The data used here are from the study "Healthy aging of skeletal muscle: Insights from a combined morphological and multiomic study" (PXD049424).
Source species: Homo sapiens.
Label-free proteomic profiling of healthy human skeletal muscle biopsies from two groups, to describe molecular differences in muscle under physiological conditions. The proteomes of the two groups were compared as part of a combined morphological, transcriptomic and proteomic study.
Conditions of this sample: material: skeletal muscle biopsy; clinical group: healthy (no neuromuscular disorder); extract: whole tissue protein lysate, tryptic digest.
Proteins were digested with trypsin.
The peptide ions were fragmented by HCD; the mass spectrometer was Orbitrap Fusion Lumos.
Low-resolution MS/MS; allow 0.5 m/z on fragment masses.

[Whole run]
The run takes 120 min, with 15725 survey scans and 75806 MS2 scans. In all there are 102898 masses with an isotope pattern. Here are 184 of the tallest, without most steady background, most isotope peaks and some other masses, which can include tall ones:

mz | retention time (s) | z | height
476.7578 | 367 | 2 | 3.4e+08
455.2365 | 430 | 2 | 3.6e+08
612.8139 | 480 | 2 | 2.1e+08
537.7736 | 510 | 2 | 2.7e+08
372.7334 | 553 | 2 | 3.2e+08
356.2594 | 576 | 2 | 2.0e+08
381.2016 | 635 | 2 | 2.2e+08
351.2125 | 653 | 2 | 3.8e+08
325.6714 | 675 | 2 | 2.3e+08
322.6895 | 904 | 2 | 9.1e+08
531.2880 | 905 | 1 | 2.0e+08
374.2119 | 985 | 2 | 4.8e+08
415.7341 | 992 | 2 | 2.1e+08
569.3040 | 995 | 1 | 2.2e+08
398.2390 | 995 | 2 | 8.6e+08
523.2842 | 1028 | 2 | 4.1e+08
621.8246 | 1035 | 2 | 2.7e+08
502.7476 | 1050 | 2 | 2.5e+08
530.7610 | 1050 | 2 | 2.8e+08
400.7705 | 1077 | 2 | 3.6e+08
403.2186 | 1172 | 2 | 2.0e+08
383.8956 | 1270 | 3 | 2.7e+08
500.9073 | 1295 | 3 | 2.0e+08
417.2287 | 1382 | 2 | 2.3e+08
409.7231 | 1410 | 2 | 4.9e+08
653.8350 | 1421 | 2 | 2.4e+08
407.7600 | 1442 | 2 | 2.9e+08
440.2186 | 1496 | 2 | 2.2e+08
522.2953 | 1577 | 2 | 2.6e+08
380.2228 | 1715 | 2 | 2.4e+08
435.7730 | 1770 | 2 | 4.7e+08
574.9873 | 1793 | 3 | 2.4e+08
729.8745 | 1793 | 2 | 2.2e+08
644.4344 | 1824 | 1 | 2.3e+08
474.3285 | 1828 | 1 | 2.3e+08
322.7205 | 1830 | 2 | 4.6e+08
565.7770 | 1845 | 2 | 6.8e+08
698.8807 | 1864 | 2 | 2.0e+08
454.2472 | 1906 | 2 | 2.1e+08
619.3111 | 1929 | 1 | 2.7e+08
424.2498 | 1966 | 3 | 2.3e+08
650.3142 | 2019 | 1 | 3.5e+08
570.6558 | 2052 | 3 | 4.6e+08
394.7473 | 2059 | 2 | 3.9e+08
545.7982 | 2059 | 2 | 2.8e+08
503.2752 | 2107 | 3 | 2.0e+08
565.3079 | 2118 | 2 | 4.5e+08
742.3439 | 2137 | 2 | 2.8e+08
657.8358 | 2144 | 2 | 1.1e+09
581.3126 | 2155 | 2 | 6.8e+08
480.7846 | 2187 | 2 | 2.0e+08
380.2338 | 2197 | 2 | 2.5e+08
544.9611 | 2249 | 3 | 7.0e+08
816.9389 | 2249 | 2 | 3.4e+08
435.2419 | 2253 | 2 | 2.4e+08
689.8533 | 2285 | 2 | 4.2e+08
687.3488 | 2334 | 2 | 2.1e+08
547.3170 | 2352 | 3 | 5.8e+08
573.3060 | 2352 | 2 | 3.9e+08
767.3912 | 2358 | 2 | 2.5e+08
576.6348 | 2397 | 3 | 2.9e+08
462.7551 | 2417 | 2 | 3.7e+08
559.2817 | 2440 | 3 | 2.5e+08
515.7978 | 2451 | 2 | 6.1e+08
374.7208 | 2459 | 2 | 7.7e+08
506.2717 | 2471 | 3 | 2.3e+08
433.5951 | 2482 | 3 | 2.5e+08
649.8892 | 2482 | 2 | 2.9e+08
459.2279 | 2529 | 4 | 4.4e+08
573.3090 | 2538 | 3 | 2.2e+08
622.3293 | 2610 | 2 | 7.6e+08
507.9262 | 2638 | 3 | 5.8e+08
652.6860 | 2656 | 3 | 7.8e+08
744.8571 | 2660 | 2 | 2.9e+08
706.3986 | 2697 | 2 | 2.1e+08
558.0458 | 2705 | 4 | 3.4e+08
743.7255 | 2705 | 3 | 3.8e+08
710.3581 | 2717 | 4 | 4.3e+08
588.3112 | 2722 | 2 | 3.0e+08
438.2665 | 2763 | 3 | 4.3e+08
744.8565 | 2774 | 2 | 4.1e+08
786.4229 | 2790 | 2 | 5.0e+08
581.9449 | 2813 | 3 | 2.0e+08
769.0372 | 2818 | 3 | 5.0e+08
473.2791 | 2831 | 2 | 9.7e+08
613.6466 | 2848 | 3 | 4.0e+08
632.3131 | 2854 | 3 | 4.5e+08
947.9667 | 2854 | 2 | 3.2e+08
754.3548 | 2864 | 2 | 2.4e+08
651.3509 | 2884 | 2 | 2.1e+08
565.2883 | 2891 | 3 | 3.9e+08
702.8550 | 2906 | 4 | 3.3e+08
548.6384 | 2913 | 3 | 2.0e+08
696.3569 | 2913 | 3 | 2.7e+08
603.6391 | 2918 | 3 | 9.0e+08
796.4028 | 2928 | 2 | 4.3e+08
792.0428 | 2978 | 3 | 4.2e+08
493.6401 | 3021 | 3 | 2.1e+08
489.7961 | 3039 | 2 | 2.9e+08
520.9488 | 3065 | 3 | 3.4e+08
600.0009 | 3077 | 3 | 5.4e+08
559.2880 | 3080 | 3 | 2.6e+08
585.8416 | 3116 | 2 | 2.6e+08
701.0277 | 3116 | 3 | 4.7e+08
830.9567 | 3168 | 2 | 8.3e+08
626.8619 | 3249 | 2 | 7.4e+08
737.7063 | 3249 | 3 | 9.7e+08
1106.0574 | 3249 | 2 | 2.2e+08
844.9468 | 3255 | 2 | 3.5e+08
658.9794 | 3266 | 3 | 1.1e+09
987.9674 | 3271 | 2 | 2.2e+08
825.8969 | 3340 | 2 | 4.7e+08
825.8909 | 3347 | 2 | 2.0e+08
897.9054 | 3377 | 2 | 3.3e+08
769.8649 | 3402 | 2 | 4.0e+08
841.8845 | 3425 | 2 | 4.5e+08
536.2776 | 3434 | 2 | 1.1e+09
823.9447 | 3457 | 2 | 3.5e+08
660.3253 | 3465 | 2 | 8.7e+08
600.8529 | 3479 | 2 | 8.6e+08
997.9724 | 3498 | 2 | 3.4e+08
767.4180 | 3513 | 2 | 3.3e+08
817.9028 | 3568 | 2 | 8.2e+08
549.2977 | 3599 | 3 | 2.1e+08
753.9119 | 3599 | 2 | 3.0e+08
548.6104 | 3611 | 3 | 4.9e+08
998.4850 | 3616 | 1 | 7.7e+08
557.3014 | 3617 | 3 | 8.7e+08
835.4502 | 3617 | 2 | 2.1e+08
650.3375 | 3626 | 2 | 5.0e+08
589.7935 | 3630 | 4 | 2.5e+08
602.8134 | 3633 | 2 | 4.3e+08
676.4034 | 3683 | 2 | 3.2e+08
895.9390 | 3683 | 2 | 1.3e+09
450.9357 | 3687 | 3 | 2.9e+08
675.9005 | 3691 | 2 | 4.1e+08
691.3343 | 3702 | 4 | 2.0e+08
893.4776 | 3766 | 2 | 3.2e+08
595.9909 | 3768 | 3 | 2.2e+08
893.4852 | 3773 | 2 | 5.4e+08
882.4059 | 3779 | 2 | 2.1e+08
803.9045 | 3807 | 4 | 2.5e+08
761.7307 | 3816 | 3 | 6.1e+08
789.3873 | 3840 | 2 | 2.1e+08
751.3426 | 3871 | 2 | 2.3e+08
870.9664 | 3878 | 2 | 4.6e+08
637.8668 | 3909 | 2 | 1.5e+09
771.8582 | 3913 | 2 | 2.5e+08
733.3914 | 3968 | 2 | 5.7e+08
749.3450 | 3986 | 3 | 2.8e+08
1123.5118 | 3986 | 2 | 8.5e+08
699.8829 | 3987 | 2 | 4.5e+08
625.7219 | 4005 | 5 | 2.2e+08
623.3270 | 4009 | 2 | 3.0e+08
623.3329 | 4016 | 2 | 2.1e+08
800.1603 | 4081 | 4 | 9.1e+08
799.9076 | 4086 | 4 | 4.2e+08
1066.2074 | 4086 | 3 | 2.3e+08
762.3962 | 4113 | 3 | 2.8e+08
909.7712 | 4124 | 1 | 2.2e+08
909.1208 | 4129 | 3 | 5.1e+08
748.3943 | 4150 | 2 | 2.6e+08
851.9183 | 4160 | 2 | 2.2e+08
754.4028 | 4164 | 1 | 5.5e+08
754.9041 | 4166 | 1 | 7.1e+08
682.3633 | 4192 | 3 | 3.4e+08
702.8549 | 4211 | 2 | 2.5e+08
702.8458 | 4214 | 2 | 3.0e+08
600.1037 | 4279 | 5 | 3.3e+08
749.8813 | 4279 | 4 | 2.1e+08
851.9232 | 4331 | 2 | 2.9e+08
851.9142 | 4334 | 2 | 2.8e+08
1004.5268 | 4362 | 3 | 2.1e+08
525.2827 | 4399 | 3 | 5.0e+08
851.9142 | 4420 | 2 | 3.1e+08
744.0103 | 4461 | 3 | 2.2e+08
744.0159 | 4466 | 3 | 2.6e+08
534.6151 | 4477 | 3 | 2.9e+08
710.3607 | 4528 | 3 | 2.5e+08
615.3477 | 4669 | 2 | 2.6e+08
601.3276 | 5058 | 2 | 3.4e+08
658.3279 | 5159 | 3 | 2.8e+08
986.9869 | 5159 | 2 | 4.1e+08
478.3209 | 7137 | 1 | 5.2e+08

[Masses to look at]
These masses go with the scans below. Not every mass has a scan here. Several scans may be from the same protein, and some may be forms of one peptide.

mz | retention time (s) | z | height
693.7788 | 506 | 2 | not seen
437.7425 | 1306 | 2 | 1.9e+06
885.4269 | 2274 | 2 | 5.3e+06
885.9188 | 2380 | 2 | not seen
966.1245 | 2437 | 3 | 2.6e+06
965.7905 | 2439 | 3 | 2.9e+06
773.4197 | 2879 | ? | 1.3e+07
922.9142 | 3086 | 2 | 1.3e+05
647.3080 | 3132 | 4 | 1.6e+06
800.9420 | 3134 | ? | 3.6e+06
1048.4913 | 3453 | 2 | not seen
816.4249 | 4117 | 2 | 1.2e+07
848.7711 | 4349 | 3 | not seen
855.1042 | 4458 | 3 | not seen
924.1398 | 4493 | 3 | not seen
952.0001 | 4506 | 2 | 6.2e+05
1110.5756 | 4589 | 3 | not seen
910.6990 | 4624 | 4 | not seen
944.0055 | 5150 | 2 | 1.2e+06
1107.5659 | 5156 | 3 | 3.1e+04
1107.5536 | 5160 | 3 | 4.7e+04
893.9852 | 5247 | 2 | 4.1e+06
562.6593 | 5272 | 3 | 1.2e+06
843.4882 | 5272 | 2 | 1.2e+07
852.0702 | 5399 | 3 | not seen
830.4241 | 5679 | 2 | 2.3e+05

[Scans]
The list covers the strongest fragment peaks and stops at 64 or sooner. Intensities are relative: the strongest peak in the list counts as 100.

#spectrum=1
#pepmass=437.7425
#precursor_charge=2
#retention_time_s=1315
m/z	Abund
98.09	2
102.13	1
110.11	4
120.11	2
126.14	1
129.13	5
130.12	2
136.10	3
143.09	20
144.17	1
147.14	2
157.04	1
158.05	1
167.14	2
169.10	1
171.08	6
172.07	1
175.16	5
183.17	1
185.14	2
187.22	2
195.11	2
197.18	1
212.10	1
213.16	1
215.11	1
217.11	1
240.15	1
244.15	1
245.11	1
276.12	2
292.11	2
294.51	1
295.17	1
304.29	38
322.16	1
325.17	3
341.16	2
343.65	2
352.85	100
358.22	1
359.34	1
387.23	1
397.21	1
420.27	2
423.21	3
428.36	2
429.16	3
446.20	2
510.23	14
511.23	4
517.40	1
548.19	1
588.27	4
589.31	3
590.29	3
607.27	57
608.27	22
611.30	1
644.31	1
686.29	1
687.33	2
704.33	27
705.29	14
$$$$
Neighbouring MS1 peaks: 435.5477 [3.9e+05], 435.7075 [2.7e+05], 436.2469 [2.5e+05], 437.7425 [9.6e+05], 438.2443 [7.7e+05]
Best match: AVPPSFTR
Assignment confidence: almost certain
Close rivals: none in contention
Explained peaks:
| m/z | ion |
|---|---|
| 120.11 | Imm-F |
| 143.09 | a2 |
| 171.08 | b2 |
| 175.16 | y1 |
| 304.29 | y5++ |
| 352.85 | y6++ |
| 423.21 | y3 |
| 510.23 | y4 |
| 511.23 | y4 isotope |
| 590.29 | y5-NH3 |
| 607.27 | y5 |
| 608.27 | y5 isotope |
| 687.33 | y6-NH3 |
| 704.33 | y6 |
| 705.29 | y6 isotope |

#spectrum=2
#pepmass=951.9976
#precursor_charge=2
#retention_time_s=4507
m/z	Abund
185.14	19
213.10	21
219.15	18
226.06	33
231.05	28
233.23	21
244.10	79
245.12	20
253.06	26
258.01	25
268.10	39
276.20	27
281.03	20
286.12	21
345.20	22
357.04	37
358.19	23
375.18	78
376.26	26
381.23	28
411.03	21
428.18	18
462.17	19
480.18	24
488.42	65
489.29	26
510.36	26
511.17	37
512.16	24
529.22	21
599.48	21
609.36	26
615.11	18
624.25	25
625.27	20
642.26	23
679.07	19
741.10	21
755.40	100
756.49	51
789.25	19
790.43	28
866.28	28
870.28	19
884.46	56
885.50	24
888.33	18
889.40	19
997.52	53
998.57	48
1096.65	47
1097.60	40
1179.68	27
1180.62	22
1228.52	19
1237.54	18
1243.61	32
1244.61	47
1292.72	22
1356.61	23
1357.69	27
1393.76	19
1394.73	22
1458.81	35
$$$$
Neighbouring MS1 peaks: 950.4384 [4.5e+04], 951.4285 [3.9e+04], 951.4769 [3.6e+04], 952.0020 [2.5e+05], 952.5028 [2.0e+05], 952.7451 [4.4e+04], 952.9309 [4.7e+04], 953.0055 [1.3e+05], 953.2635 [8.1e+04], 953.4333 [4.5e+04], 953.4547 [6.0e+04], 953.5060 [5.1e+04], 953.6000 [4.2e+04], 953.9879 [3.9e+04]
Best match: ENMATLM[+15.9949]VLEPAVIVEK
Assignment confidence: almost certain
Close rivals: none in contention
Explained peaks:
| m/z | ion |
|---|---|
| 226.06 | b2-H2O |
| 244.10 | b2 |
| 276.20 | y2 |
| 357.04 | b3-H2O |
| 375.18 | y3 |
| 376.26 | y3 isotope |
| 428.18 | b4-H2O |
| 488.42 | y4 |
| 489.29 | y4 isotope |
| 529.22 | b5-H2O |
| 642.26 | b6-H2O |
| 679.07 | y12++ |
| 755.40 | y7 |
| 756.49 | y7 isotope |
| 789.25 | b7-H2O |
| 790.43 | b7-NH3 |
| 884.46 | y8 |
| 885.50 | y8 isotope |
| 888.33 | b8-H2O |
| 889.40 | b8-NH3 |
| 997.52 | y9 |
| 1096.65 | y10 |
| 1097.60 | y10 isotope |
| 1228.52 | b11-NH3 |
| 1243.61 | y11 |
| 1356.61 | y12 |

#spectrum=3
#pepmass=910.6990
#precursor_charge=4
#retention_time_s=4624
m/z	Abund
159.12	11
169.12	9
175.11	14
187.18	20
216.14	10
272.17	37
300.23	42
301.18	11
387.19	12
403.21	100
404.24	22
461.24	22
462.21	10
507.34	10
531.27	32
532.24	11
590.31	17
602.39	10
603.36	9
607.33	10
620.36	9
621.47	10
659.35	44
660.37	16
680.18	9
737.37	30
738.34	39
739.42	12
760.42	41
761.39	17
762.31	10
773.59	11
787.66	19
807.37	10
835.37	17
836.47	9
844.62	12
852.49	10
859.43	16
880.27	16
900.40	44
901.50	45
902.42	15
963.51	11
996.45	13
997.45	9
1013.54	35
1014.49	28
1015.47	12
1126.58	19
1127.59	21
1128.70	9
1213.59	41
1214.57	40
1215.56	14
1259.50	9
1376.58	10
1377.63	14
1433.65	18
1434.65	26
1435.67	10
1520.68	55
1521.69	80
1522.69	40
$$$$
Best match: KSPFFDIKPVSIDVIAGESADFEC[+47.9847]HVTGAQPMR
Assignment confidence: more likely than not
Close rivals: none in contention
Explained peaks:
| m/z | ion |
|---|---|
| 175.11 | y1 |
| 216.14 | b2 |
| 403.21 | y3 |
| 404.24 | y3 isotope |
| 531.27 | y4 |
| 532.24 | y4 isotope |
| 590.31 | b5-NH3 |
| 602.39 | y5 |
| 607.33 | b5 |
| 659.35 | y6 |
| 660.37 | y6 isotope |
| 738.34 | b13++ |
| 760.42 | y7 |
| 761.39 | y7 isotope |
| 787.66 | b14++ |
| 807.37 | a7 |
| 835.37 | b7 |
| 836.47 | b7 isotope |
| 859.43 | y8 |
| 963.51 | b8 |
| 996.45 | y9 |
| 997.45 | y9 isotope |
| 1013.54 | b28+++ |
| 1259.50 | y11-NH3 |

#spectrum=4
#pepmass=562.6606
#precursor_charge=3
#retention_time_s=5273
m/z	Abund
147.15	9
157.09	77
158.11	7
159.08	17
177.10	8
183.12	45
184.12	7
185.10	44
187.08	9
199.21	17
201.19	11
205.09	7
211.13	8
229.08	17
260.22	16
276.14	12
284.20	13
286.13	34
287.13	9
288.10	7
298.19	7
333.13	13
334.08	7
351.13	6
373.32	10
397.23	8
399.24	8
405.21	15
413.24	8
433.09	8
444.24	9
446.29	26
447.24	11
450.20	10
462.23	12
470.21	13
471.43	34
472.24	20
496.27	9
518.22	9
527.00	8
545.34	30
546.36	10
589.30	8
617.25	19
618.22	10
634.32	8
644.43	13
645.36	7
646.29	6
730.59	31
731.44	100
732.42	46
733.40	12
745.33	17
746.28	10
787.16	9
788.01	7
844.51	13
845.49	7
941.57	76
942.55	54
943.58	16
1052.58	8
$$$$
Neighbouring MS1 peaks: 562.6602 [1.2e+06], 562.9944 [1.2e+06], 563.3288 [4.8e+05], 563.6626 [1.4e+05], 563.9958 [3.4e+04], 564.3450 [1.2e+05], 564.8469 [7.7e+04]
Best match: AIVEGFQPISVVWLK
Assignment confidence: almost certain
Close rivals: none in contention
Explained peaks:
| m/z | ion |
|---|---|
| 147.15 | y1 |
| 157.09 | a2 |
| 159.08 | Imm-W |
| 185.10 | b2 |
| 260.22 | y2 |
| 284.20 | b3 |
| 373.32 | b7++ |
| 413.24 | b4 |
| 446.29 | y3 |
| 447.24 | y3 isotope |
| 462.23 | y8-H2O++ |
| 470.21 | b5 |
| 471.43 | y8++ |
| 545.34 | y4 |
| 546.36 | y4 isotope |
| 589.30 | a6 |
| 617.25 | b6 |
| 618.22 | b6 isotope |
| 644.43 | y5 |
| 645.36 | y5 isotope |
| 731.44 | y6 |
| 732.42 | y6 isotope |
| 745.33 | b7 |
| 746.28 | b7 isotope |
| 844.51 | y7 |
| 845.49 | y7 isotope |
| 941.57 | y8 |
| 942.55 | y8 isotope |
| 1052.58 | y9-NH3 |

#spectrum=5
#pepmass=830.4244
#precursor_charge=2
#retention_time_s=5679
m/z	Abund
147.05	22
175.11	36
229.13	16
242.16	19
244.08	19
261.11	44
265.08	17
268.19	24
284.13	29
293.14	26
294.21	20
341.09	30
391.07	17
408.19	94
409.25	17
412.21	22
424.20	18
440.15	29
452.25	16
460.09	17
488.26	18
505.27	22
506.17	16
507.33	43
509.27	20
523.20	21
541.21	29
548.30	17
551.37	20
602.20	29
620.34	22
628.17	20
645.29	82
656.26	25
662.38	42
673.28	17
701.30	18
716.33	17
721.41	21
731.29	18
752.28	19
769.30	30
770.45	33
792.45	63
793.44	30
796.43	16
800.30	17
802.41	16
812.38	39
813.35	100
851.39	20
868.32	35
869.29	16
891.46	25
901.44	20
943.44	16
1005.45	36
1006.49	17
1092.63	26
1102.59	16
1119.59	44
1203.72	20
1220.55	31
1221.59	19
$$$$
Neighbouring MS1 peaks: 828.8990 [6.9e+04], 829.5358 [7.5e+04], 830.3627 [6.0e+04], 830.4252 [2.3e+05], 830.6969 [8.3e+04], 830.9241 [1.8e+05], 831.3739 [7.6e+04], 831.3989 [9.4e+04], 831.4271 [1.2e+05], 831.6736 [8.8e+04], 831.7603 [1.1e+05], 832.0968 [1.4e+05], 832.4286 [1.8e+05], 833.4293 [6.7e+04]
Best match: [+27.9949]-TYFTNNVATLVFNK
Assignment confidence: more likely than not
Close rivals: T[+27.9949]YFTNNVATLVFNK [less likely]
Explained peaks, assuming the first:
| m/z | ion |
|---|---|
| 147.05 | y1 |
| 244.08 | y2-NH3 |
| 261.11 | y2 |
| 265.08 | a2 |
| 293.14 | b2 |
| 408.19 | y3 |
| 409.25 | y3 isotope |
| 412.21 | a3 |
| 440.15 | b3 |
| 507.33 | y4 |
| 523.20 | b4-H2O |
| 541.21 | b4 |
| 620.34 | y5 |
| 721.41 | y6 |
| 752.28 | b6-NH3 |
| 769.30 | b6 |
| 792.45 | y7 |
| 793.44 | y7 isotope |
| 851.39 | b7-NH3 |
| 868.32 | b7 |
| 869.29 | b7 isotope |
| 891.46 | y8 |
| 1005.45 | y9 |
| 1006.49 | y9 isotope |
| 1102.59 | y10-NH3 |
| 1119.59 | y10 |
| 1220.55 | y11 |
| 1221.59 | y11 isotope |

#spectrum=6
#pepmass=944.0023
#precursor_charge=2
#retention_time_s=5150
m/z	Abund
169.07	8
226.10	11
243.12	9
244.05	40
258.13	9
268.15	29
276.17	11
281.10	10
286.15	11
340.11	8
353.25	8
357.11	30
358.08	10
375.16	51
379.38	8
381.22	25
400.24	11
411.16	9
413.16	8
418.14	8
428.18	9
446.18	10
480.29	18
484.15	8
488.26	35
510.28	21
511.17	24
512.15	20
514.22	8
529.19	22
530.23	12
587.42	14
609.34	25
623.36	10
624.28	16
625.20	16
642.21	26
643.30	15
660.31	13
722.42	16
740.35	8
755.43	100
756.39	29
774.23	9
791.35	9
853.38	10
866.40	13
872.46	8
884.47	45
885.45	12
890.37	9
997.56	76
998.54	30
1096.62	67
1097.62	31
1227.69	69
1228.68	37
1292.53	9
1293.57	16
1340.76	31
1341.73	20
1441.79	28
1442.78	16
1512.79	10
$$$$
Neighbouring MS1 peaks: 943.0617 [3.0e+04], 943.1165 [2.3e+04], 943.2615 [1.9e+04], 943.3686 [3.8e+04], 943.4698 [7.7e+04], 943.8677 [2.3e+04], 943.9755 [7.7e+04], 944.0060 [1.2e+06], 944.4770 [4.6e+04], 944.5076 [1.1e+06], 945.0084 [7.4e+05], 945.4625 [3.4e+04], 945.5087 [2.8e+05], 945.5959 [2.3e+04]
Relative to scan 2, the neutral mass is about 15.99 Da lighter. Recurring here: scan 2's b2, y2, y3, y4, y7, y8, y9 and y10. Moved by the same mass: scan 2's y11 to 1227.69, y12 to 1340.76.
Best match: ENMATLMVLEPAVIVEK
Assignment confidence: almost certain
Close rivals: none in contention
Explained peaks:
| m/z | ion |
|---|---|
| 226.10 | b2-H2O |
| 244.05 | b2 |
| 258.13 | y2-H2O |
| 276.17 | y2 |
| 357.11 | b3-H2O |
| 375.16 | y3 |
| 418.14 | a4 |
| 428.18 | b4-H2O |
| 446.18 | b4 |
| 488.26 | y4 |
| 529.19 | b5-H2O |
| 587.42 | y5 |
| 642.21 | b6-H2O |
| 660.31 | b6 |
| 755.43 | y7 |
| 756.39 | y7 isotope |
| 774.23 | b7-NH3 |
| 791.35 | b7 |
| 872.46 | b8-H2O |
| 884.47 | y8 |
| 885.45 | y8 isotope |
| 890.37 | b8 |
| 997.56 | y9 |
| 998.54 | y9 isotope |
| 1096.62 | y10 |
| 1097.62 | y10 isotope |
| 1227.69 | y11 |
| 1228.68 | y11 isotope |
| 1340.76 | y12 |
| 1341.73 | y12 isotope |
| 1441.79 | y13 |
| 1442.78 | y13 isotope |
| 1512.79 | y14 or b14 |

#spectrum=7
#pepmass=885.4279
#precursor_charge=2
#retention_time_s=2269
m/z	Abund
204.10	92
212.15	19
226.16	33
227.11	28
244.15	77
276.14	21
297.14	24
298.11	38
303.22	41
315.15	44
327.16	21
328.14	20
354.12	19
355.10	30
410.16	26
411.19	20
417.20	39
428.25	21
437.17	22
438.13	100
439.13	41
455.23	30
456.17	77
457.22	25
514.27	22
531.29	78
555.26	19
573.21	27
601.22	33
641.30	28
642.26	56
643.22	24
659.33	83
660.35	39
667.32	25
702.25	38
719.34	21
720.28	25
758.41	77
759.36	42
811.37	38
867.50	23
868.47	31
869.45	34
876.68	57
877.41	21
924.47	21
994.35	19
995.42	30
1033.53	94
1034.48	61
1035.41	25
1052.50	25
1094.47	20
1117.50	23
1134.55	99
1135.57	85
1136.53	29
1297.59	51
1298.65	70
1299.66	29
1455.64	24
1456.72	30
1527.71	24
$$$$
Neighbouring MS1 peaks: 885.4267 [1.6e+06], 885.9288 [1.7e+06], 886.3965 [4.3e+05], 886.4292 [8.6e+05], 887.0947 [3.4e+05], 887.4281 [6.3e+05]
Best match: QDAGTYTFQVQNNVGK
Assignment confidence: almost certain
Close rivals: none in contention
Explained peaks:
| m/z | ion |
|---|---|
| 204.10 | y2 |
| 226.16 | b2-H2O |
| 244.15 | b2 |
| 297.14 | b3-H2O |
| 298.11 | b3-NH3 |
| 303.22 | y3 |
| 315.15 | b3 |
| 354.12 | b4-H2O |
| 355.10 | b4-NH3 |
| 417.20 | y4 |
| 455.23 | b5-H2O |
| 456.17 | b5-NH3 |
| 457.22 | b5-NH3 isotope |
| 514.27 | y5-NH3 |
| 531.29 | y5 |
| 641.30 | y6-H2O |
| 659.33 | y6 |
| 660.35 | y6 isotope |
| 719.34 | b7-H2O |
| 720.28 | b7-NH3 |
| 758.41 | y7 |
| 759.36 | y7 isotope |
| 876.68 | prec-H2O++ |
| 877.41 | prec-NH3++ |
| 994.35 | b9-H2O |
| 995.42 | b9-NH3 |
| 1033.53 | y9 |
| 1034.48 | y9 isotope |
| 1094.47 | b10-NH3 |
| 1117.50 | y10-NH3 |
| 1134.55 | y10 |
| 1135.57 | y10 isotope |
| 1297.59 | y11 |
| 1455.64 | y13 |

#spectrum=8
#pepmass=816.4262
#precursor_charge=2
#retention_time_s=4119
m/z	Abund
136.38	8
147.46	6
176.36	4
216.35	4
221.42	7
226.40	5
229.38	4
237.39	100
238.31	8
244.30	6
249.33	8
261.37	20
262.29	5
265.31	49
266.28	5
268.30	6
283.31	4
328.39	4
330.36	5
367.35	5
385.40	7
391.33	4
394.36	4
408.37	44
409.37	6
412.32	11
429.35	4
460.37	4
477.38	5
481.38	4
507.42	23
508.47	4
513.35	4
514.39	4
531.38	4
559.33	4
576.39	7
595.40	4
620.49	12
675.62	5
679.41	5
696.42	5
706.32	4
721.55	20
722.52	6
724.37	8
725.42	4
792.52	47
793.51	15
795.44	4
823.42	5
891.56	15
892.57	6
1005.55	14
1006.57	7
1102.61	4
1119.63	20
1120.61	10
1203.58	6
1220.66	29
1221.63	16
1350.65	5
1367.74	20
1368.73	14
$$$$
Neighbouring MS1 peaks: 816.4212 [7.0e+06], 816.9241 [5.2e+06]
Best match: TYFTNNVATLVFNK
Assignment confidence: almost certain
Close rivals: none in contention
Explained peaks:
| m/z | ion |
|---|---|
| 136.38 | Imm-Y |
| 237.39 | a2 |
| 244.30 | y2-NH3 |
| 261.37 | y2 |
| 265.31 | b2 |
| 391.33 | y3-NH3 |
| 394.36 | b3-H2O |
| 408.37 | y3 |
| 409.37 | y3 isotope |
| 412.32 | b3 |
| 507.42 | y4 |
| 508.47 | y4 isotope |
| 513.35 | b4 |
| 620.49 | y5 |
| 721.55 | y6 |
| 722.52 | y6 isotope |
| 724.37 | b6-NH3 |
| 725.42 | b6-NH3 isotope |
| 792.52 | y7 |
| 793.51 | y7 isotope |
| 823.42 | b7-NH3 |
| 891.56 | y8 |
| 892.57 | y8 isotope |
| 1005.55 | y9 |
| 1006.57 | y9 isotope |
| 1102.61 | y10-NH3 |
| 1119.63 | y10 |
| 1120.61 | y10 isotope |
| 1220.66 | y11 |
| 1221.63 | y11 isotope |
| 1367.74 | y12 |
| 1368.73 | y12 isotope |

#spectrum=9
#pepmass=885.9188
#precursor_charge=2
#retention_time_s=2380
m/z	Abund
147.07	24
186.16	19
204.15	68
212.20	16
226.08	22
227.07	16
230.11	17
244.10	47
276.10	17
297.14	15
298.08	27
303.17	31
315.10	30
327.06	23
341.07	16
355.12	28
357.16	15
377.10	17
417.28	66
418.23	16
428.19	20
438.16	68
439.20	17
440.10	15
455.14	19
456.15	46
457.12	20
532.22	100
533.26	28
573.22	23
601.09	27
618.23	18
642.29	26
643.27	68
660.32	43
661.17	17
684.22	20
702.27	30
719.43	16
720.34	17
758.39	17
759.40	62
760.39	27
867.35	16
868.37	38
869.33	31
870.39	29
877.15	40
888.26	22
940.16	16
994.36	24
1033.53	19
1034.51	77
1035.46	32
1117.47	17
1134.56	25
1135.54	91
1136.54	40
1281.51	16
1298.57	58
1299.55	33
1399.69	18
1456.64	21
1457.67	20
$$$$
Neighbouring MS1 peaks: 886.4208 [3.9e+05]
Relative to scan 7, the neutral mass is about 0.98 Da heavier. The peaks in common include scan 7's b2, b3, y2, y3 and y4.
Best match: QDAGTYTFQVQN[+0.9840]NVGK
Assignment confidence: more likely than not
Close rivals: QDAGTYTFQVQNN[+0.9840]VGK [less likely]
Explained peaks, assuming the first:
| m/z | ion |
|---|---|
| 147.07 | y1 |
| 186.16 | y2-H2O |
| 204.15 | y2 |
| 226.08 | b2-H2O |
| 244.10 | b2 |
| 297.14 | b3-H2O |
| 298.08 | b3-NH3 |
| 303.17 | y3 |
| 315.10 | b3 |
| 355.12 | b4-NH3 |
| 417.28 | y4 |
| 418.23 | y4 isotope |
| 455.14 | b5-H2O |
| 456.15 | b5-NH3 |
| 532.22 | y5 |
| 533.26 | y5 isotope |
| 618.23 | b6-H2O |
| 642.29 | y6-H2O |
| 643.27 | y6-NH3 |
| 660.32 | y6 |
| 661.17 | y6 isotope |
| 719.43 | b7-H2O |
| 720.34 | b7-NH3 |
| 759.40 | y7 |
| 760.39 | y7 isotope |
| 867.35 | b8-NH3 |
| 877.15 | prec-H2O++ |
| 994.36 | b9-H2O |
| 1034.51 | y9 |
| 1035.46 | y9 isotope |
| 1135.54 | y10 |
| 1136.54 | y10 isotope |
| 1298.57 | y11 |
| 1299.55 | y11 isotope |
| 1399.69 | y12 |
| 1456.64 | y13 |
| 1457.67 | y13 isotope |

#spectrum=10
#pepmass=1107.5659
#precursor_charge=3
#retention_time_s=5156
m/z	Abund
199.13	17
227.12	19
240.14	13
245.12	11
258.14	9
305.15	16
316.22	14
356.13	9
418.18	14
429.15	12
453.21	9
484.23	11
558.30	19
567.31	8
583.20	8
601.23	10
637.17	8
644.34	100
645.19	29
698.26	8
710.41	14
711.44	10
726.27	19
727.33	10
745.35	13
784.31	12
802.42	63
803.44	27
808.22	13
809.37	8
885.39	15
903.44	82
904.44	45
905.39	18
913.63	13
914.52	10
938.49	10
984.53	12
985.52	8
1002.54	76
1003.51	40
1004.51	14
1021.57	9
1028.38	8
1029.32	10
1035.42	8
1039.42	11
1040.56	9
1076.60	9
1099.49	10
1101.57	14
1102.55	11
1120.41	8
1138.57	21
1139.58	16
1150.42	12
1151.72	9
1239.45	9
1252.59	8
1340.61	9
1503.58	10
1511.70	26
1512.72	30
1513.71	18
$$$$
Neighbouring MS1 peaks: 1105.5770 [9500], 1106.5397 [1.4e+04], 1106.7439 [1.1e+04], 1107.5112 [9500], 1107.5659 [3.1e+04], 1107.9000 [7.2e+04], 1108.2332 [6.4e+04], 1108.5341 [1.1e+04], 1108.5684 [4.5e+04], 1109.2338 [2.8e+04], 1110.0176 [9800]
Best match: IIEKPEPMTVTTGNPFALEC[+47.9847]VVTGTPELSAK
Assignment confidence: highly likely
Close rivals: none in contention
Explained peaks:
| m/z | ion |
|---|---|
| 199.13 | a2 |
| 227.12 | b2 |
| 305.15 | y3 |
| 356.13 | b3 or b6++ |
| 418.18 | y4 |
| 484.23 | b4 |
| 644.34 | y6 |
| 645.19 | y6 isotope |
| 710.41 | b6 |
| 745.35 | y7 |
| 802.42 | y8 |
| 803.44 | y8 isotope |
| 885.39 | y9-H2O |
| 903.44 | y9 |
| 904.44 | y9 isotope |
| 938.49 | b8 |
| 984.53 | y10-H2O |
| 1002.54 | y10 |
| 1003.51 | y10 isotope |
| 1021.57 | b9-H2O |
| 1039.42 | b9 |
| 1101.57 | y11 |
| 1102.55 | y11 isotope |
| 1138.57 | b10 |
| 1139.58 | b10 isotope |
| 1252.59 | y12 |
| 1340.61 | b12 |
| 1511.70 | b14 |
| 1512.72 | b14 isotope |

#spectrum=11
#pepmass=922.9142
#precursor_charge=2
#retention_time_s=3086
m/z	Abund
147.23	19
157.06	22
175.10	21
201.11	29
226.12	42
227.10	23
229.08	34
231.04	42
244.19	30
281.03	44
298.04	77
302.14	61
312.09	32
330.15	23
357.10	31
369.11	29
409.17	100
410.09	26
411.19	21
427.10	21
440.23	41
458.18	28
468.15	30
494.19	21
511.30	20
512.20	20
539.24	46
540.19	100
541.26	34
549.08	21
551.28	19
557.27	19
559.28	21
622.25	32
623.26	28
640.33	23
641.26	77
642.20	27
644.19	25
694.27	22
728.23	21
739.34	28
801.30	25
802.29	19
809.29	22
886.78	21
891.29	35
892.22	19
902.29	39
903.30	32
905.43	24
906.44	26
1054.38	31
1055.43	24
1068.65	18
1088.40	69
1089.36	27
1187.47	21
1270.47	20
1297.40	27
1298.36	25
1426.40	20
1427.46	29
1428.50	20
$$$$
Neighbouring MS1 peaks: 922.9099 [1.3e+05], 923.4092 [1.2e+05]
Best match: AGPMTVTVGETC[+57.0215]TLEC[+47.9847]K
Assignment confidence: highly likely
Close rivals: none in contention
Explained peaks:
| m/z | ion |
|---|---|
| 226.12 | b3 |
| 281.03 | y2-NH3 |
| 298.04 | y2 |
| 357.10 | b4 |
| 427.10 | y3 |
| 440.23 | b5-H2O |
| 458.18 | b5 |
| 539.24 | b6-H2O |
| 540.19 | y4 |
| 541.26 | y4 isotope |
| 557.27 | b6 |
| 640.33 | b7-H2O |
| 641.26 | y5 |
| 642.20 | y5 isotope |
| 694.27 | y12++ |
| 739.34 | b8-H2O |
| 801.30 | y6 |
| 902.29 | y7 |
| 1088.40 | y9 |
| 1089.36 | y9 isotope |
| 1187.47 | y10 |
| 1270.47 | y11-H2O |

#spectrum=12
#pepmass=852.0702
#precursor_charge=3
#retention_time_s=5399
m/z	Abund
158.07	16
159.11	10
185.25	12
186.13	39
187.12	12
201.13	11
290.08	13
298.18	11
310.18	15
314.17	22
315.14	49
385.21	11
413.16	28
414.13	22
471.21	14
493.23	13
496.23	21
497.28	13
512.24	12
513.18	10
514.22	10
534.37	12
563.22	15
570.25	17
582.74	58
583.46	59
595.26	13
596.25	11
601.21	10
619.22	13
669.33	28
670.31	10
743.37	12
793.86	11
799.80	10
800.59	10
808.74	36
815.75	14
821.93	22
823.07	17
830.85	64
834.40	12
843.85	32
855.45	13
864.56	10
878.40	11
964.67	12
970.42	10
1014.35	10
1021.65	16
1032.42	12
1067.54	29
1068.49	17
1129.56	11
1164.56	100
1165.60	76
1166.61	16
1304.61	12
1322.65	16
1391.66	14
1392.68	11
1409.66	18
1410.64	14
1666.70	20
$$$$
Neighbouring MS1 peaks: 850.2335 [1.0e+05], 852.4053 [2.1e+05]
Best match: NAEVSLEC[+57.0215]ELSGTPPFEVVWYK
Assignment confidence: highly likely
Close rivals: none in contention
Explained peaks:
| m/z | ion |
|---|---|
| 158.07 | a2 |
| 159.11 | Imm-W |
| 186.13 | b2 |
| 310.18 | y2 |
| 315.14 | b3 |
| 496.23 | y3 |
| 534.37 | y8++ |
| 582.74 | y9++ |
| 595.26 | y4 |
| 743.37 | b7 |
| 970.42 | y7 |
| 1014.35 | b9-H2O |
| 1032.42 | b9 |
| 1067.54 | y8 |
| 1068.49 | y8 isotope |
| 1164.56 | y9 |
| 1165.60 | y9 isotope |
| 1304.61 | y11-H2O |
| 1322.65 | y11 |
| 1391.66 | y12-H2O |
| 1392.68 | y12-H2O isotope |
| 1409.66 | y12 |
| 1410.64 | y12 isotope |

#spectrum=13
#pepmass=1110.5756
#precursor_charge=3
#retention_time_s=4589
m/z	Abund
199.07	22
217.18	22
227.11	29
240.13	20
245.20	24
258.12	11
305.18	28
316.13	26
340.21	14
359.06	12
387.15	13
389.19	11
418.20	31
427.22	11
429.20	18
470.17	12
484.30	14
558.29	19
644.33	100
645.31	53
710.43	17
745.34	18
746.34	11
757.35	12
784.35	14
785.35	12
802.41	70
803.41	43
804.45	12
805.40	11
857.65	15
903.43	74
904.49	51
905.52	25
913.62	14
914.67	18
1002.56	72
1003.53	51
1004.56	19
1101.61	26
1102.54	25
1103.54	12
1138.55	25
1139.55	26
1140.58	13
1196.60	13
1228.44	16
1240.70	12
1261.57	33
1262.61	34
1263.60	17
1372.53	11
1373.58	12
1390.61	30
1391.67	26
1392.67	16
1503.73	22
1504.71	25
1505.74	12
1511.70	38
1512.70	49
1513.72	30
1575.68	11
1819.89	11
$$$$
Against scan 10, this peptide measures about 9.03 Da heavier. Shared peaks include that scan's y3, y4, y6, y7, y8, y9, y10 and y11. Moved by the same mass: that scan's y12 to 1261.57.
Best match: IIEKPEPMTVTTGNPFALEC[+57.0215]VVTGTPELSAK
Assignment confidence: almost certain
Close rivals: none in contention
Explained peaks:
| m/z | ion |
|---|---|
| 199.07 | a2 |
| 227.11 | b2 |
| 305.18 | y3 |
| 418.20 | y4 |
| 470.17 | b8++ |
| 484.30 | b4 |
| 644.33 | y6 |
| 645.31 | y6 isotope |
| 710.43 | b6 |
| 745.34 | y7 |
| 746.34 | y7 isotope |
| 784.35 | y8-H2O |
| 802.41 | y8 |
| 803.41 | y8 isotope |
| 903.43 | y9 |
| 904.49 | y9 isotope |
| 1002.56 | y10 |
| 1003.53 | y10 isotope |
| 1101.61 | y11 |
| 1138.55 | b10 |
| 1196.60 | y23++ |
| 1261.57 | y12 |
| 1262.61 | y24++ |
| 1373.58 | y13-NH3 |
| 1390.61 | y13 |
| 1391.67 | y13 isotope |
| 1503.73 | y14 |
| 1504.71 | b28-NH3++ or b28-H2O++ |
| 1511.70 | b14 |

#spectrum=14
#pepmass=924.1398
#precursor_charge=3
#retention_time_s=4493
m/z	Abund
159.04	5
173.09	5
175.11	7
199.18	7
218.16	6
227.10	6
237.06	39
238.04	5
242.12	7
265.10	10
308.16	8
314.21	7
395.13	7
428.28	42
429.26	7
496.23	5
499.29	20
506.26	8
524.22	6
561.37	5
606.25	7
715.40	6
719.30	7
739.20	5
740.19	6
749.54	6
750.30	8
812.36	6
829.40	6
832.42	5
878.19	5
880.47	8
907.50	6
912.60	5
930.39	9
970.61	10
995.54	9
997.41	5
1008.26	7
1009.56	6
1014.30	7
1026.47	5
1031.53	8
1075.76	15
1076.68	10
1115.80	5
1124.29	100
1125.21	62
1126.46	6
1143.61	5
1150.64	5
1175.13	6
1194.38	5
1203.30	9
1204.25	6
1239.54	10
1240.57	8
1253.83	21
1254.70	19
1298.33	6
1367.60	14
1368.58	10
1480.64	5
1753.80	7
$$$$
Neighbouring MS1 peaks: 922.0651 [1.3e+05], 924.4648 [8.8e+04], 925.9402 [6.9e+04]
Best match: TYTGTPPISVSWIKDEYLISQSER
Assignment confidence: almost certain
Close rivals: none in contention
Explained peaks:
| m/z | ion |
|---|---|
| 159.04 | Imm-W |
| 175.11 | y1 |
| 237.06 | a2 |
| 265.10 | b2 |
| 395.13 | a4 |
| 496.23 | a5 |
| 506.26 | b5-H2O |
| 524.22 | b5 |
| 606.25 | y5 |
| 719.30 | y6 |
| 832.42 | y7 |
| 970.61 | y16++ |
| 995.54 | y8 |
| 1026.47 | b18++ |
| 1075.76 | y18++ |
| 1124.29 | y19++ |
| 1126.46 | b20++ |
| 1203.30 | y21++ |
| 1239.54 | y10 |
| 1240.57 | y10 isotope |
| 1253.83 | y22++ |
| 1367.60 | y11 |
| 1368.58 | y11 isotope |
| 1480.64 | y12 |
| 1753.80 | y14 |

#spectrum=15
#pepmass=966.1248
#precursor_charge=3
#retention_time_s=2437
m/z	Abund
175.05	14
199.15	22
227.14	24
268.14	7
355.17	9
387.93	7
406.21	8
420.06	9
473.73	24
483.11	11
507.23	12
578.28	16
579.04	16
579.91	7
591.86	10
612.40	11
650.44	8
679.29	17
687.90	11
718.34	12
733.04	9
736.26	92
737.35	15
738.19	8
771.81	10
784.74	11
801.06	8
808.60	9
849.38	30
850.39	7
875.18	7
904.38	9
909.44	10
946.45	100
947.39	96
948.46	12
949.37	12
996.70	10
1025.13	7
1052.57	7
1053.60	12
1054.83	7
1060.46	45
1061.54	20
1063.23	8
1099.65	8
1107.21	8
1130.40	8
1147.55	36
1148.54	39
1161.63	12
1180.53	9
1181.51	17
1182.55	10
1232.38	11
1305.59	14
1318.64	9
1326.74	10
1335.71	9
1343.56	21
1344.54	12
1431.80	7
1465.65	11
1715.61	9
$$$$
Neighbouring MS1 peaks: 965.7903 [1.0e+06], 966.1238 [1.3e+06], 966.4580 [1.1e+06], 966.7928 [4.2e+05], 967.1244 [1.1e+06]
Best match: ILQTDLSHSGQYSC[+57.0215]SASNPLGTASSSAR at M+1
Assignment confidence: highly likely
Close rivals: none in contention
Explained peaks:
| m/z | ion |
|---|---|
| 175.05 | y1 |
| 199.15 | a2 |
| 227.14 | b2 |
| 355.17 | b3 |
| 420.06 | y4 |
| 473.73 | y10++ |
| 507.23 | y5 |
| 578.28 | y6 |
| 679.29 | y7 |
| 718.34 | y8-H2O |
| 736.26 | y8 |
| 737.35 | y8 isotope |
| 849.38 | y9 |
| 850.39 | y9 isotope |
| 875.18 | b16++ |
| 909.44 | b17-H2O++ |
| 946.45 | y10 |
| 1052.57 | b10 |
| 1060.46 | y11 |
| 1061.54 | y11 isotope |
| 1063.23 | y21++ |
| 1130.40 | y12-NH3 |
| 1147.55 | y12 |
| 1180.53 | b11 |
| 1305.59 | y14 |
| 1343.56 | b12 |
| 1344.54 | b12 isotope |
| 1465.65 | y15 |
| 1715.61 | y17 |

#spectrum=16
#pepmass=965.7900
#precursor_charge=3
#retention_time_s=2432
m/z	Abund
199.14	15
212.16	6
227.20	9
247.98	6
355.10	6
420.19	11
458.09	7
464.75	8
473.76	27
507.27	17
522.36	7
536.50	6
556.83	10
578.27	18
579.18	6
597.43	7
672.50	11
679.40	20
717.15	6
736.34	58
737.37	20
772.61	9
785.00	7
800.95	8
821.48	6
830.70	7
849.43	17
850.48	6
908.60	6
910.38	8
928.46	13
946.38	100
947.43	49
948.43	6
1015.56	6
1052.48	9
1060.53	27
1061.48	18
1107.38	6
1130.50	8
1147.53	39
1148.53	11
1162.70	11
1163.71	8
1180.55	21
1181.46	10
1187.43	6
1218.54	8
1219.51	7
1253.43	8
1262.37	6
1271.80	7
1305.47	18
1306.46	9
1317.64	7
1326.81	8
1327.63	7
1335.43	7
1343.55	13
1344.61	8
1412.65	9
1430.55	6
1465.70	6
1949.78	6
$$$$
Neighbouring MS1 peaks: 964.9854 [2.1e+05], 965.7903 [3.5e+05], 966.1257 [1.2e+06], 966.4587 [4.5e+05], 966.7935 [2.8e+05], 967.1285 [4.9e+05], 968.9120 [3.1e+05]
Best match: ILQTDLSHSGQYSC[+57.0215]SASNPLGTASSSAR
Assignment confidence: almost certain
Close rivals: none in contention
Explained peaks:
| m/z | ion |
|---|---|
| 199.14 | a2 |
| 227.20 | b2 |
| 355.10 | b3 |
| 420.19 | y4 |
| 473.76 | y10++ |
| 507.27 | y5 |
| 578.27 | y6 |
| 579.18 | y6 isotope |
| 672.50 | b12++ |
| 679.40 | y7 |
| 736.34 | y8 |
| 737.37 | y8 isotope |
| 849.43 | y9 |
| 850.48 | y9 isotope |
| 908.60 | b8 |
| 928.46 | y10-H2O or y27+++ |
| 946.38 | y10 |
| 947.43 | y10 isotope |
| 1052.48 | b10 |
| 1060.53 | y11 |
| 1061.48 | y11 isotope |
| 1130.50 | y12-NH3 |
| 1147.53 | y12 |
| 1148.53 | y12 isotope |
| 1162.70 | b11-H2O or y23++ |
| 1180.55 | b11 |
| 1181.46 | b11 isotope |
| 1218.54 | y13 |
| 1219.51 | y13 isotope |
| 1305.47 | y14 |
| 1306.46 | y14 isotope |
| 1343.55 | b12 |
| 1344.61 | b12 isotope |
| 1412.65 | b13-H2O |
| 1430.55 | b13 |
| 1465.70 | y15 |
| 1949.78 | b18 |

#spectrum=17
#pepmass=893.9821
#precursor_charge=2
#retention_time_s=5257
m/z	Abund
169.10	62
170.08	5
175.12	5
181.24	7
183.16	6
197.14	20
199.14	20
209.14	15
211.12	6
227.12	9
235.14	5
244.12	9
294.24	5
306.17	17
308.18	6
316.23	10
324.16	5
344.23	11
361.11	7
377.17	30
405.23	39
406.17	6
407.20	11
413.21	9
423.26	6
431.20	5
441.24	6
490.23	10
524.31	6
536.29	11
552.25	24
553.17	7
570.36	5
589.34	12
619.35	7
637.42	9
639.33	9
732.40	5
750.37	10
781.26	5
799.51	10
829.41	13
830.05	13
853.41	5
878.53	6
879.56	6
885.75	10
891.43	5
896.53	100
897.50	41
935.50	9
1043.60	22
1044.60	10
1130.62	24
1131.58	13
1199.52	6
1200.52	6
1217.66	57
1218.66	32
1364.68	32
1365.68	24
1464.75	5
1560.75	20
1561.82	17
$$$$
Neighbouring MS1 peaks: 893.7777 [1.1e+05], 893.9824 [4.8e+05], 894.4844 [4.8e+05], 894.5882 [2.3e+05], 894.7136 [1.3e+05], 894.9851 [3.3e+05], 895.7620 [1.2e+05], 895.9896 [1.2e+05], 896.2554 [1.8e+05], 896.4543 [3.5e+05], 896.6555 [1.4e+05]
Best match: EPPVFSSFPPIVETLK
Assignment confidence: almost certain
Close rivals: none in contention
Explained peaks:
| m/z | ion |
|---|---|
| 199.14 | a2 |
| 209.14 | b2-H2O |
| 227.12 | b2 |
| 306.17 | b3-H2O |
| 324.16 | b3 |
| 344.23 | y3-NH3 |
| 361.11 | y3 |
| 405.23 | b4-H2O |
| 423.26 | b4 |
| 490.23 | y4 |
| 552.25 | b5-H2O |
| 553.17 | b5-H2O isotope |
| 570.36 | b5 |
| 589.34 | y5 |
| 639.33 | b6-H2O |
| 732.40 | y13++ |
| 799.51 | y7 |
| 829.41 | y15++ |
| 878.53 | y8-H2O |
| 885.75 | prec-NH3++ |
| 891.43 | b8 |
| 896.53 | y8 |
| 897.50 | y8 isotope |
| 1043.60 | y9 |
| 1044.60 | y9 isotope |
| 1130.62 | y10 |
| 1131.58 | y10 isotope |
| 1199.52 | y11-H2O |
| 1217.66 | y11 |
| 1218.66 | y11 isotope |
| 1364.68 | y12 |
| 1365.68 | y12 isotope |
| 1560.75 | y14 |
| 1561.82 | y14 isotope |

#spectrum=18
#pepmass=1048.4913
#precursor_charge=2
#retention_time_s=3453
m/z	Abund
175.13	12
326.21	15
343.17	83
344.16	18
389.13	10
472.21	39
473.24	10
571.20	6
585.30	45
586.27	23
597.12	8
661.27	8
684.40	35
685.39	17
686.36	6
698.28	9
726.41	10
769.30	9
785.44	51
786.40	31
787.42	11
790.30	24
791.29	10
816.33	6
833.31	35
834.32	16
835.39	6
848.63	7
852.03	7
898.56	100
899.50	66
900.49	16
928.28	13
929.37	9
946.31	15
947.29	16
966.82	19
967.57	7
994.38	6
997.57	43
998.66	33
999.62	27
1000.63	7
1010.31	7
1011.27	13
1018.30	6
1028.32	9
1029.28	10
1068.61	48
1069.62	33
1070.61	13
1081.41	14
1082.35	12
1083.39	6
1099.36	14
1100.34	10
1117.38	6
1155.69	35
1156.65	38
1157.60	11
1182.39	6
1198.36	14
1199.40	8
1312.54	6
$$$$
Best match: NDAGM[+15.9949]REC[+47.9847]SAVLTVLEPAR
Assignment confidence: highly likely
Close rivals: none in contention
Explained peaks:
| m/z | ion |
|---|---|
| 175.13 | y1 |
| 326.21 | y3-NH3 |
| 343.17 | y3 |
| 472.21 | y4 |
| 473.24 | y4 isotope |
| 585.30 | y5 |
| 586.27 | y5 isotope |
| 661.27 | b6 |
| 684.40 | y6 |
| 685.39 | y6 isotope |
| 785.44 | y7 |
| 786.40 | y7 isotope |
| 790.30 | b7 |
| 791.29 | b7 isotope |
| 898.56 | y8 |
| 899.50 | y8 isotope |
| 997.57 | y9 |
| 998.66 | y9 isotope |
| 1010.31 | b9-H2O |
| 1011.27 | b9-NH3 |
| 1028.32 | b9 |
| 1068.61 | y10 |
| 1069.62 | y10 isotope |
| 1081.41 | b10-H2O |
| 1099.36 | b10 |
| 1100.34 | b10 isotope |
| 1155.69 | y11 |
| 1198.36 | b11 |
| 1199.40 | b11 isotope |

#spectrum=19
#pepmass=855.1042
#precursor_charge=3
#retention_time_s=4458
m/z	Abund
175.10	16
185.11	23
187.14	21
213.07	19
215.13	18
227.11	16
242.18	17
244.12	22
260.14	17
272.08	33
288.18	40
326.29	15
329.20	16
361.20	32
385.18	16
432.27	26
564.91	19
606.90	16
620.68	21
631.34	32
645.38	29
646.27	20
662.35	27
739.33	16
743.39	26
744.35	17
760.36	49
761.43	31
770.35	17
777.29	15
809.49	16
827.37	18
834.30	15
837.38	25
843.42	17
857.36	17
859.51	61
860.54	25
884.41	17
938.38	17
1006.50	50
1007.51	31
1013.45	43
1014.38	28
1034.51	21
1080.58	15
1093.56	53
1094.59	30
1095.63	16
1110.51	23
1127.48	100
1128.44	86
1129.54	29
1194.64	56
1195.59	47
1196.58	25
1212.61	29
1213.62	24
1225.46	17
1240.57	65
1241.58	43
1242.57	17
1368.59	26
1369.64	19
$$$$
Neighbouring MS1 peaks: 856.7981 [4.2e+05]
Best match: DGVLLRDDENLQTSFVDNVATLK at M+1
Assignment confidence: about even
Close rivals: DGVLLRDDENLQ[+0.9840]TSFVDNVATLK [less likely]; DGVLLRDDEN[+0.9840]LQTSFVDNVATLK [less likely]
Explained peaks, assuming the first:
| m/z | ion |
|---|---|
| 242.18 | y2-H2O |
| 244.12 | a3 |
| 260.14 | y2 |
| 272.08 | b3 |
| 361.20 | y3 |
| 385.18 | b4 |
| 432.27 | y4 |
| 620.68 | b11++ |
| 645.38 | y6 |
| 743.39 | y7-NH3 |
| 760.36 | y7 |
| 761.43 | y7 isotope |
| 770.35 | b14-NH3++ or b14-H2O++ |
| 843.42 | b15-H2O++ |
| 859.51 | y8 |
| 860.54 | y8 isotope |
| 884.41 | b8 |
| 1006.50 | y9 |
| 1007.51 | y9 isotope |
| 1013.45 | b9 |
| 1014.38 | b9 isotope |
| 1080.58 | y19-H2O++ |
| 1093.56 | y10 |
| 1094.59 | y10 isotope |
| 1110.51 | b10-NH3 |
| 1127.48 | b10 |
| 1128.44 | b10 isotope |
| 1194.64 | y11 |
| 1240.57 | b11 |
| 1241.58 | b11 isotope |
| 1368.59 | b12 |
| 1369.64 | b12 isotope |

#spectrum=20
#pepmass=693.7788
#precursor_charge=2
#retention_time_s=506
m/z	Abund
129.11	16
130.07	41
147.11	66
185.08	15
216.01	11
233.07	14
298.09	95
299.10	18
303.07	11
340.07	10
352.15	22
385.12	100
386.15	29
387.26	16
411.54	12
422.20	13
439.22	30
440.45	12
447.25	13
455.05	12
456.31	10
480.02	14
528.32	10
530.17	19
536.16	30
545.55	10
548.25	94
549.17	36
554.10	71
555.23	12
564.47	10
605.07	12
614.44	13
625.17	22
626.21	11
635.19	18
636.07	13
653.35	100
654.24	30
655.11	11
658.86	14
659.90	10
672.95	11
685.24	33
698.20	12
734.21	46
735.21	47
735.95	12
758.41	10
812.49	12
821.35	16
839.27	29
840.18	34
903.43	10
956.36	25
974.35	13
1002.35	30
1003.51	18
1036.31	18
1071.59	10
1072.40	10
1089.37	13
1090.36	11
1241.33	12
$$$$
Best match: VDHSDVGEYSC[+47.9847]K
Assignment confidence: highly likely
Close rivals: none in contention
Explained peaks:
| m/z | ion |
|---|---|
| 129.11 | y1-H2O |
| 130.07 | y1-NH3 |
| 147.11 | y1 |
| 298.09 | y2 |
| 352.15 | b3 |
| 385.12 | y3 |
| 386.15 | y3 isotope |
| 439.22 | b4 |
| 530.17 | y4-H2O |
| 536.16 | b5-H2O |
| 548.25 | y4 |
| 549.17 | y4 isotope |
| 554.10 | b5 |
| 555.23 | b5 isotope |
| 635.19 | b6-H2O or y11-H2O++ |
| 653.35 | b6 |
| 654.24 | b6 isotope |
| 685.24 | prec-H2O++ |
| 734.21 | y6 |
| 821.35 | b8-H2O |
| 839.27 | b8 |
| 1002.35 | b9 |
| 1003.51 | b9 isotope |
| 1089.37 | b10 |

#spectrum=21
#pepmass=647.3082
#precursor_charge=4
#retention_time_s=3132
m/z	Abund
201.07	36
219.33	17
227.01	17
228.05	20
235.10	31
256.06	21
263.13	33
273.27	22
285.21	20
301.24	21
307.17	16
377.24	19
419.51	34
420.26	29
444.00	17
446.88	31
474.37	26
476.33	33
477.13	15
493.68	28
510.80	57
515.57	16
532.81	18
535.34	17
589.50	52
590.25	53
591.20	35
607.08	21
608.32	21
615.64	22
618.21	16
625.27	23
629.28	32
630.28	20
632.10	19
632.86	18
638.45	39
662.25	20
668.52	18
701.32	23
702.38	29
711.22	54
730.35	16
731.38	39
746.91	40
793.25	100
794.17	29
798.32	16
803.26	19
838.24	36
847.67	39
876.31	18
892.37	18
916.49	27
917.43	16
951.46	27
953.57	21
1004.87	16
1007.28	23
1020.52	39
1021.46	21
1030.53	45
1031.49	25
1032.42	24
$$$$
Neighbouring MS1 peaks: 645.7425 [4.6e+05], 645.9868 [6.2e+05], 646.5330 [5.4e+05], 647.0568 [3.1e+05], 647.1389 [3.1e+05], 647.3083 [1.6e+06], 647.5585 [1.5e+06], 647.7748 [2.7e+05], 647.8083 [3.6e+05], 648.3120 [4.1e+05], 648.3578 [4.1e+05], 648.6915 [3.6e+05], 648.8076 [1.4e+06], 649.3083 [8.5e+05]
Best match: HFDTSLHILNLEASDVGEYHC[+57.0215]K at M+1
Assignment confidence: about even
Close rivals: HFDTSLHILN[+0.9840]LEASDVGEYHC[+57.0215]K [less likely]
Explained peaks, assuming the first:
| m/z | ion |
|---|---|
| 201.07 | b3++ |
| 285.21 | b2 |
| 307.17 | y2 |
| 446.88 | y7++ |
| 476.33 | b8++ |
| 532.81 | b9++ |
| 590.25 | b10++ or y4-NH3 |
| 607.08 | y4 |
| 629.28 | y16+++ |
| 701.32 | b6 |
| 711.22 | b12++ |
| 793.25 | y6 |
| 794.17 | y6 isotope |
| 838.24 | b7 |
| 847.67 | b15++ |
| 892.37 | y7 |
| 916.49 | b17-H2O++ |
| 951.46 | b8 |
| 1007.28 | y8 |

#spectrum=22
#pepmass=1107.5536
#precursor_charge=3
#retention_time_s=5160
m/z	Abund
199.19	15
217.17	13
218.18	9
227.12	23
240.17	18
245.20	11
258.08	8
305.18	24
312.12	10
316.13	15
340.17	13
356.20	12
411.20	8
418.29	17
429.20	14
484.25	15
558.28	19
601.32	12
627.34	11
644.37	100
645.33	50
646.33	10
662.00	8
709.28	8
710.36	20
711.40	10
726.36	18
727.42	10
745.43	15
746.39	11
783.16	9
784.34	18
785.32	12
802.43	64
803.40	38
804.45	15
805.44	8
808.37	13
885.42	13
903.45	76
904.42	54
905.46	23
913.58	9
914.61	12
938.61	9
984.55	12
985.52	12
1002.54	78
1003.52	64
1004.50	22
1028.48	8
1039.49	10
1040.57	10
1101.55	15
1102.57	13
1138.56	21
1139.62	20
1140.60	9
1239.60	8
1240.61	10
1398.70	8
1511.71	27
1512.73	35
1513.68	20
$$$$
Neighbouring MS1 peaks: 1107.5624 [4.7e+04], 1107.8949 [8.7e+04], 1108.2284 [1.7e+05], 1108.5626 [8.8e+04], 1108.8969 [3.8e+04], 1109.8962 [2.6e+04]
The same precursor as scan 10 and at about the same time. The peaks in common include that scan's y3, y4, y6, y7, y8, y9, y10 and y11.
Best match: IIEKPEPMTVTTGNPFALEC[+47.9847]VVTGTPELSAK
Assignment confidence: highly likely
Close rivals: none in contention
Explained peaks:
| m/z | ion |
|---|---|
| 199.19 | a2 |
| 227.12 | b2 |
| 305.18 | y3 |
| 356.20 | b3 |
| 418.29 | y4 |
| 484.25 | b4 |
| 627.34 | y6-NH3 |
| 644.37 | y6 |
| 645.33 | y6 isotope |
| 662.00 | b12-H2O++ |
| 710.36 | b6 |
| 711.40 | b6 isotope |
| 745.43 | y7 |
| 802.43 | y8 |
| 803.40 | y8 isotope |
| 885.42 | y9-H2O |
| 903.45 | y9 |
| 904.42 | y9 isotope |
| 938.61 | b8 |
| 984.55 | y10-H2O |
| 985.52 | y10-NH3 |
| 1002.54 | y10 |
| 1003.52 | y10 isotope |
| 1039.49 | b9 |
| 1101.55 | y11 |
| 1102.57 | y11 isotope |
| 1138.56 | b10 |
| 1239.60 | b11 |
| 1511.71 | b14 |

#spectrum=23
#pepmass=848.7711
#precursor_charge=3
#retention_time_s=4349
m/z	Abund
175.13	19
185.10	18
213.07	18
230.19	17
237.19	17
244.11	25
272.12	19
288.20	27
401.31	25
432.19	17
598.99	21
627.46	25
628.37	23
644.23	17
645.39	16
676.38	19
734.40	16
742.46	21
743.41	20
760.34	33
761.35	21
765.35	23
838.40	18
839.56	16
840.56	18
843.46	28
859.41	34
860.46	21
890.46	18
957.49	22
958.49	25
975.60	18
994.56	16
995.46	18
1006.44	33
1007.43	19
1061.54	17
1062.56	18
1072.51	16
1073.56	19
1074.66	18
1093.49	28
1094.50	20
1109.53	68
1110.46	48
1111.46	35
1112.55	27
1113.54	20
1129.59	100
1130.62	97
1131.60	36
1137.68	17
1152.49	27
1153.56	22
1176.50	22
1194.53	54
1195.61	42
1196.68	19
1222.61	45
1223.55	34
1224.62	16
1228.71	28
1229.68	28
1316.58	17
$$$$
Best match: DGVLLRD[-18.0106]DENLQTSFVDNVATLK
Assignment confidence: about even
Close rivals: DGVLLRDD[-18.0106]ENLQTSFVDNVATLK [less likely]; DGVLLRDDE[-18.0106]NLQTSFVDNVATLK [less likely]; D[-18.0106]GVLLRDDENLQTSFVDNVATLK [less likely]
Explained peaks, assuming the first:
| m/z | ion |
|---|---|
| 244.11 | a3 |
| 272.12 | b3 |
| 432.19 | y4 |
| 734.40 | b7-NH3 |
| 760.34 | y7 |
| 761.35 | y7 isotope |
| 838.40 | a8 |
| 843.46 | b15++ |
| 859.41 | y8 |
| 860.46 | y8 isotope |
| 995.46 | b9 |
| 1006.44 | y9 |
| 1093.49 | y10 |
| 1094.50 | y10 isotope |
| 1109.53 | b10 |
| 1110.46 | b10 isotope |
| 1194.53 | y11 |
| 1195.61 | y11 isotope |
| 1222.61 | b11 |
| 1223.55 | b11 isotope |

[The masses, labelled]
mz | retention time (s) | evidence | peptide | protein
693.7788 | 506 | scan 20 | VDHSDVGEYSC[+47.9847]K | TTN
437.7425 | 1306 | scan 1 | AVPPSFTR | TTN
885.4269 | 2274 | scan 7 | QDAGTYTFQVQNNVGK | TTN
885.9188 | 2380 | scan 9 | QDAGTYTFQVQN[+0.9840]NVGK (site uncertain) | TTN
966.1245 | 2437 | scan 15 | ILQTDLSHSGQYSC[+57.0215]SASNPLGTASSSAR at M+1 | TTN
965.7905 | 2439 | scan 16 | ILQTDLSHSGQYSC[+57.0215]SASNPLGTASSSAR | TTN
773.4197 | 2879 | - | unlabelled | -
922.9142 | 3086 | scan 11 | AGPMTVTVGETC[+57.0215]TLEC[+47.9847]K | TTN
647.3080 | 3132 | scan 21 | HFDTSLHILNLEASDVGEYHC[+57.0215]K at M+1 (uncertain) | TTN
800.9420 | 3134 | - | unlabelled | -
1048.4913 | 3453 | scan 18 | NDAGM[+15.9949]REC[+47.9847]SAVLTVLEPAR | TTN
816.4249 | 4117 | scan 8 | TYFTNNVATLVFNK | TTN
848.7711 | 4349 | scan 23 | DGVLLRD[-18.0106]DENLQTSFVDNVATLK (site uncertain) | TTN
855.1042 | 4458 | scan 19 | DGVLLRDDENLQTSFVDNVATLK at M+1 (modification uncertain) | TTN
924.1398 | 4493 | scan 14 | TYTGTPPISVSWIKDEYLISQSER | TTN
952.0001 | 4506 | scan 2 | ENMATLM[+15.9949]VLEPAVIVEK | TTN
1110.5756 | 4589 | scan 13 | IIEKPEPMTVTTGNPFALEC[+57.0215]VVTGTPELSAK | TTN
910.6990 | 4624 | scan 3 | KSPFFDIKPVSIDVIAGESADFEC[+47.9847]HVTGAQPMR (uncertain) | TTN, if the peptide is right
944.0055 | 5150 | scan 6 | ENMATLMVLEPAVIVEK | TTN
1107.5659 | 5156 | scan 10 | IIEKPEPMTVTTGNPFALEC[+47.9847]VVTGTPELSAK | TTN
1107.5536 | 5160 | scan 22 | IIEKPEPMTVTTGNPFALEC[+47.9847]VVTGTPELSAK | TTN
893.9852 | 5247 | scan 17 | EPPVFSSFPPIVETLK | TTN
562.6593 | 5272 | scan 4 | AIVEGFQPISVVWLK | TTN
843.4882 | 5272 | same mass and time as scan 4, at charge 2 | AIVEGFQPISVVWLK | TTN
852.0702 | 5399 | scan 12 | NAEVSLEC[+57.0215]ELSGTPPFEVVWYK | TTN
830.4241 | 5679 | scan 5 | [+27.9949]-TYFTNNVATLVFNK (uncertain) | TTN, if the peptide is right

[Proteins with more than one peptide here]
- Scans 1, 2, 4, 6, 7, 8, 9, 10, 11, 12, 13, 14, 15, 16, 17, 18, 19, 20, 21, 22 and 23: 15 peptides of Titin (TTN, Q8WZ42). These scans cover residues 6442-6479, 6620-6653, 6696-6711, 6724-6731, 7054-7067, 7138-7188, 7437-7458, 7499-7513, 7555-7604, 7876-7899 and 8009-8020 of its 34350 residues. Scans 3 and 5 may belong here too.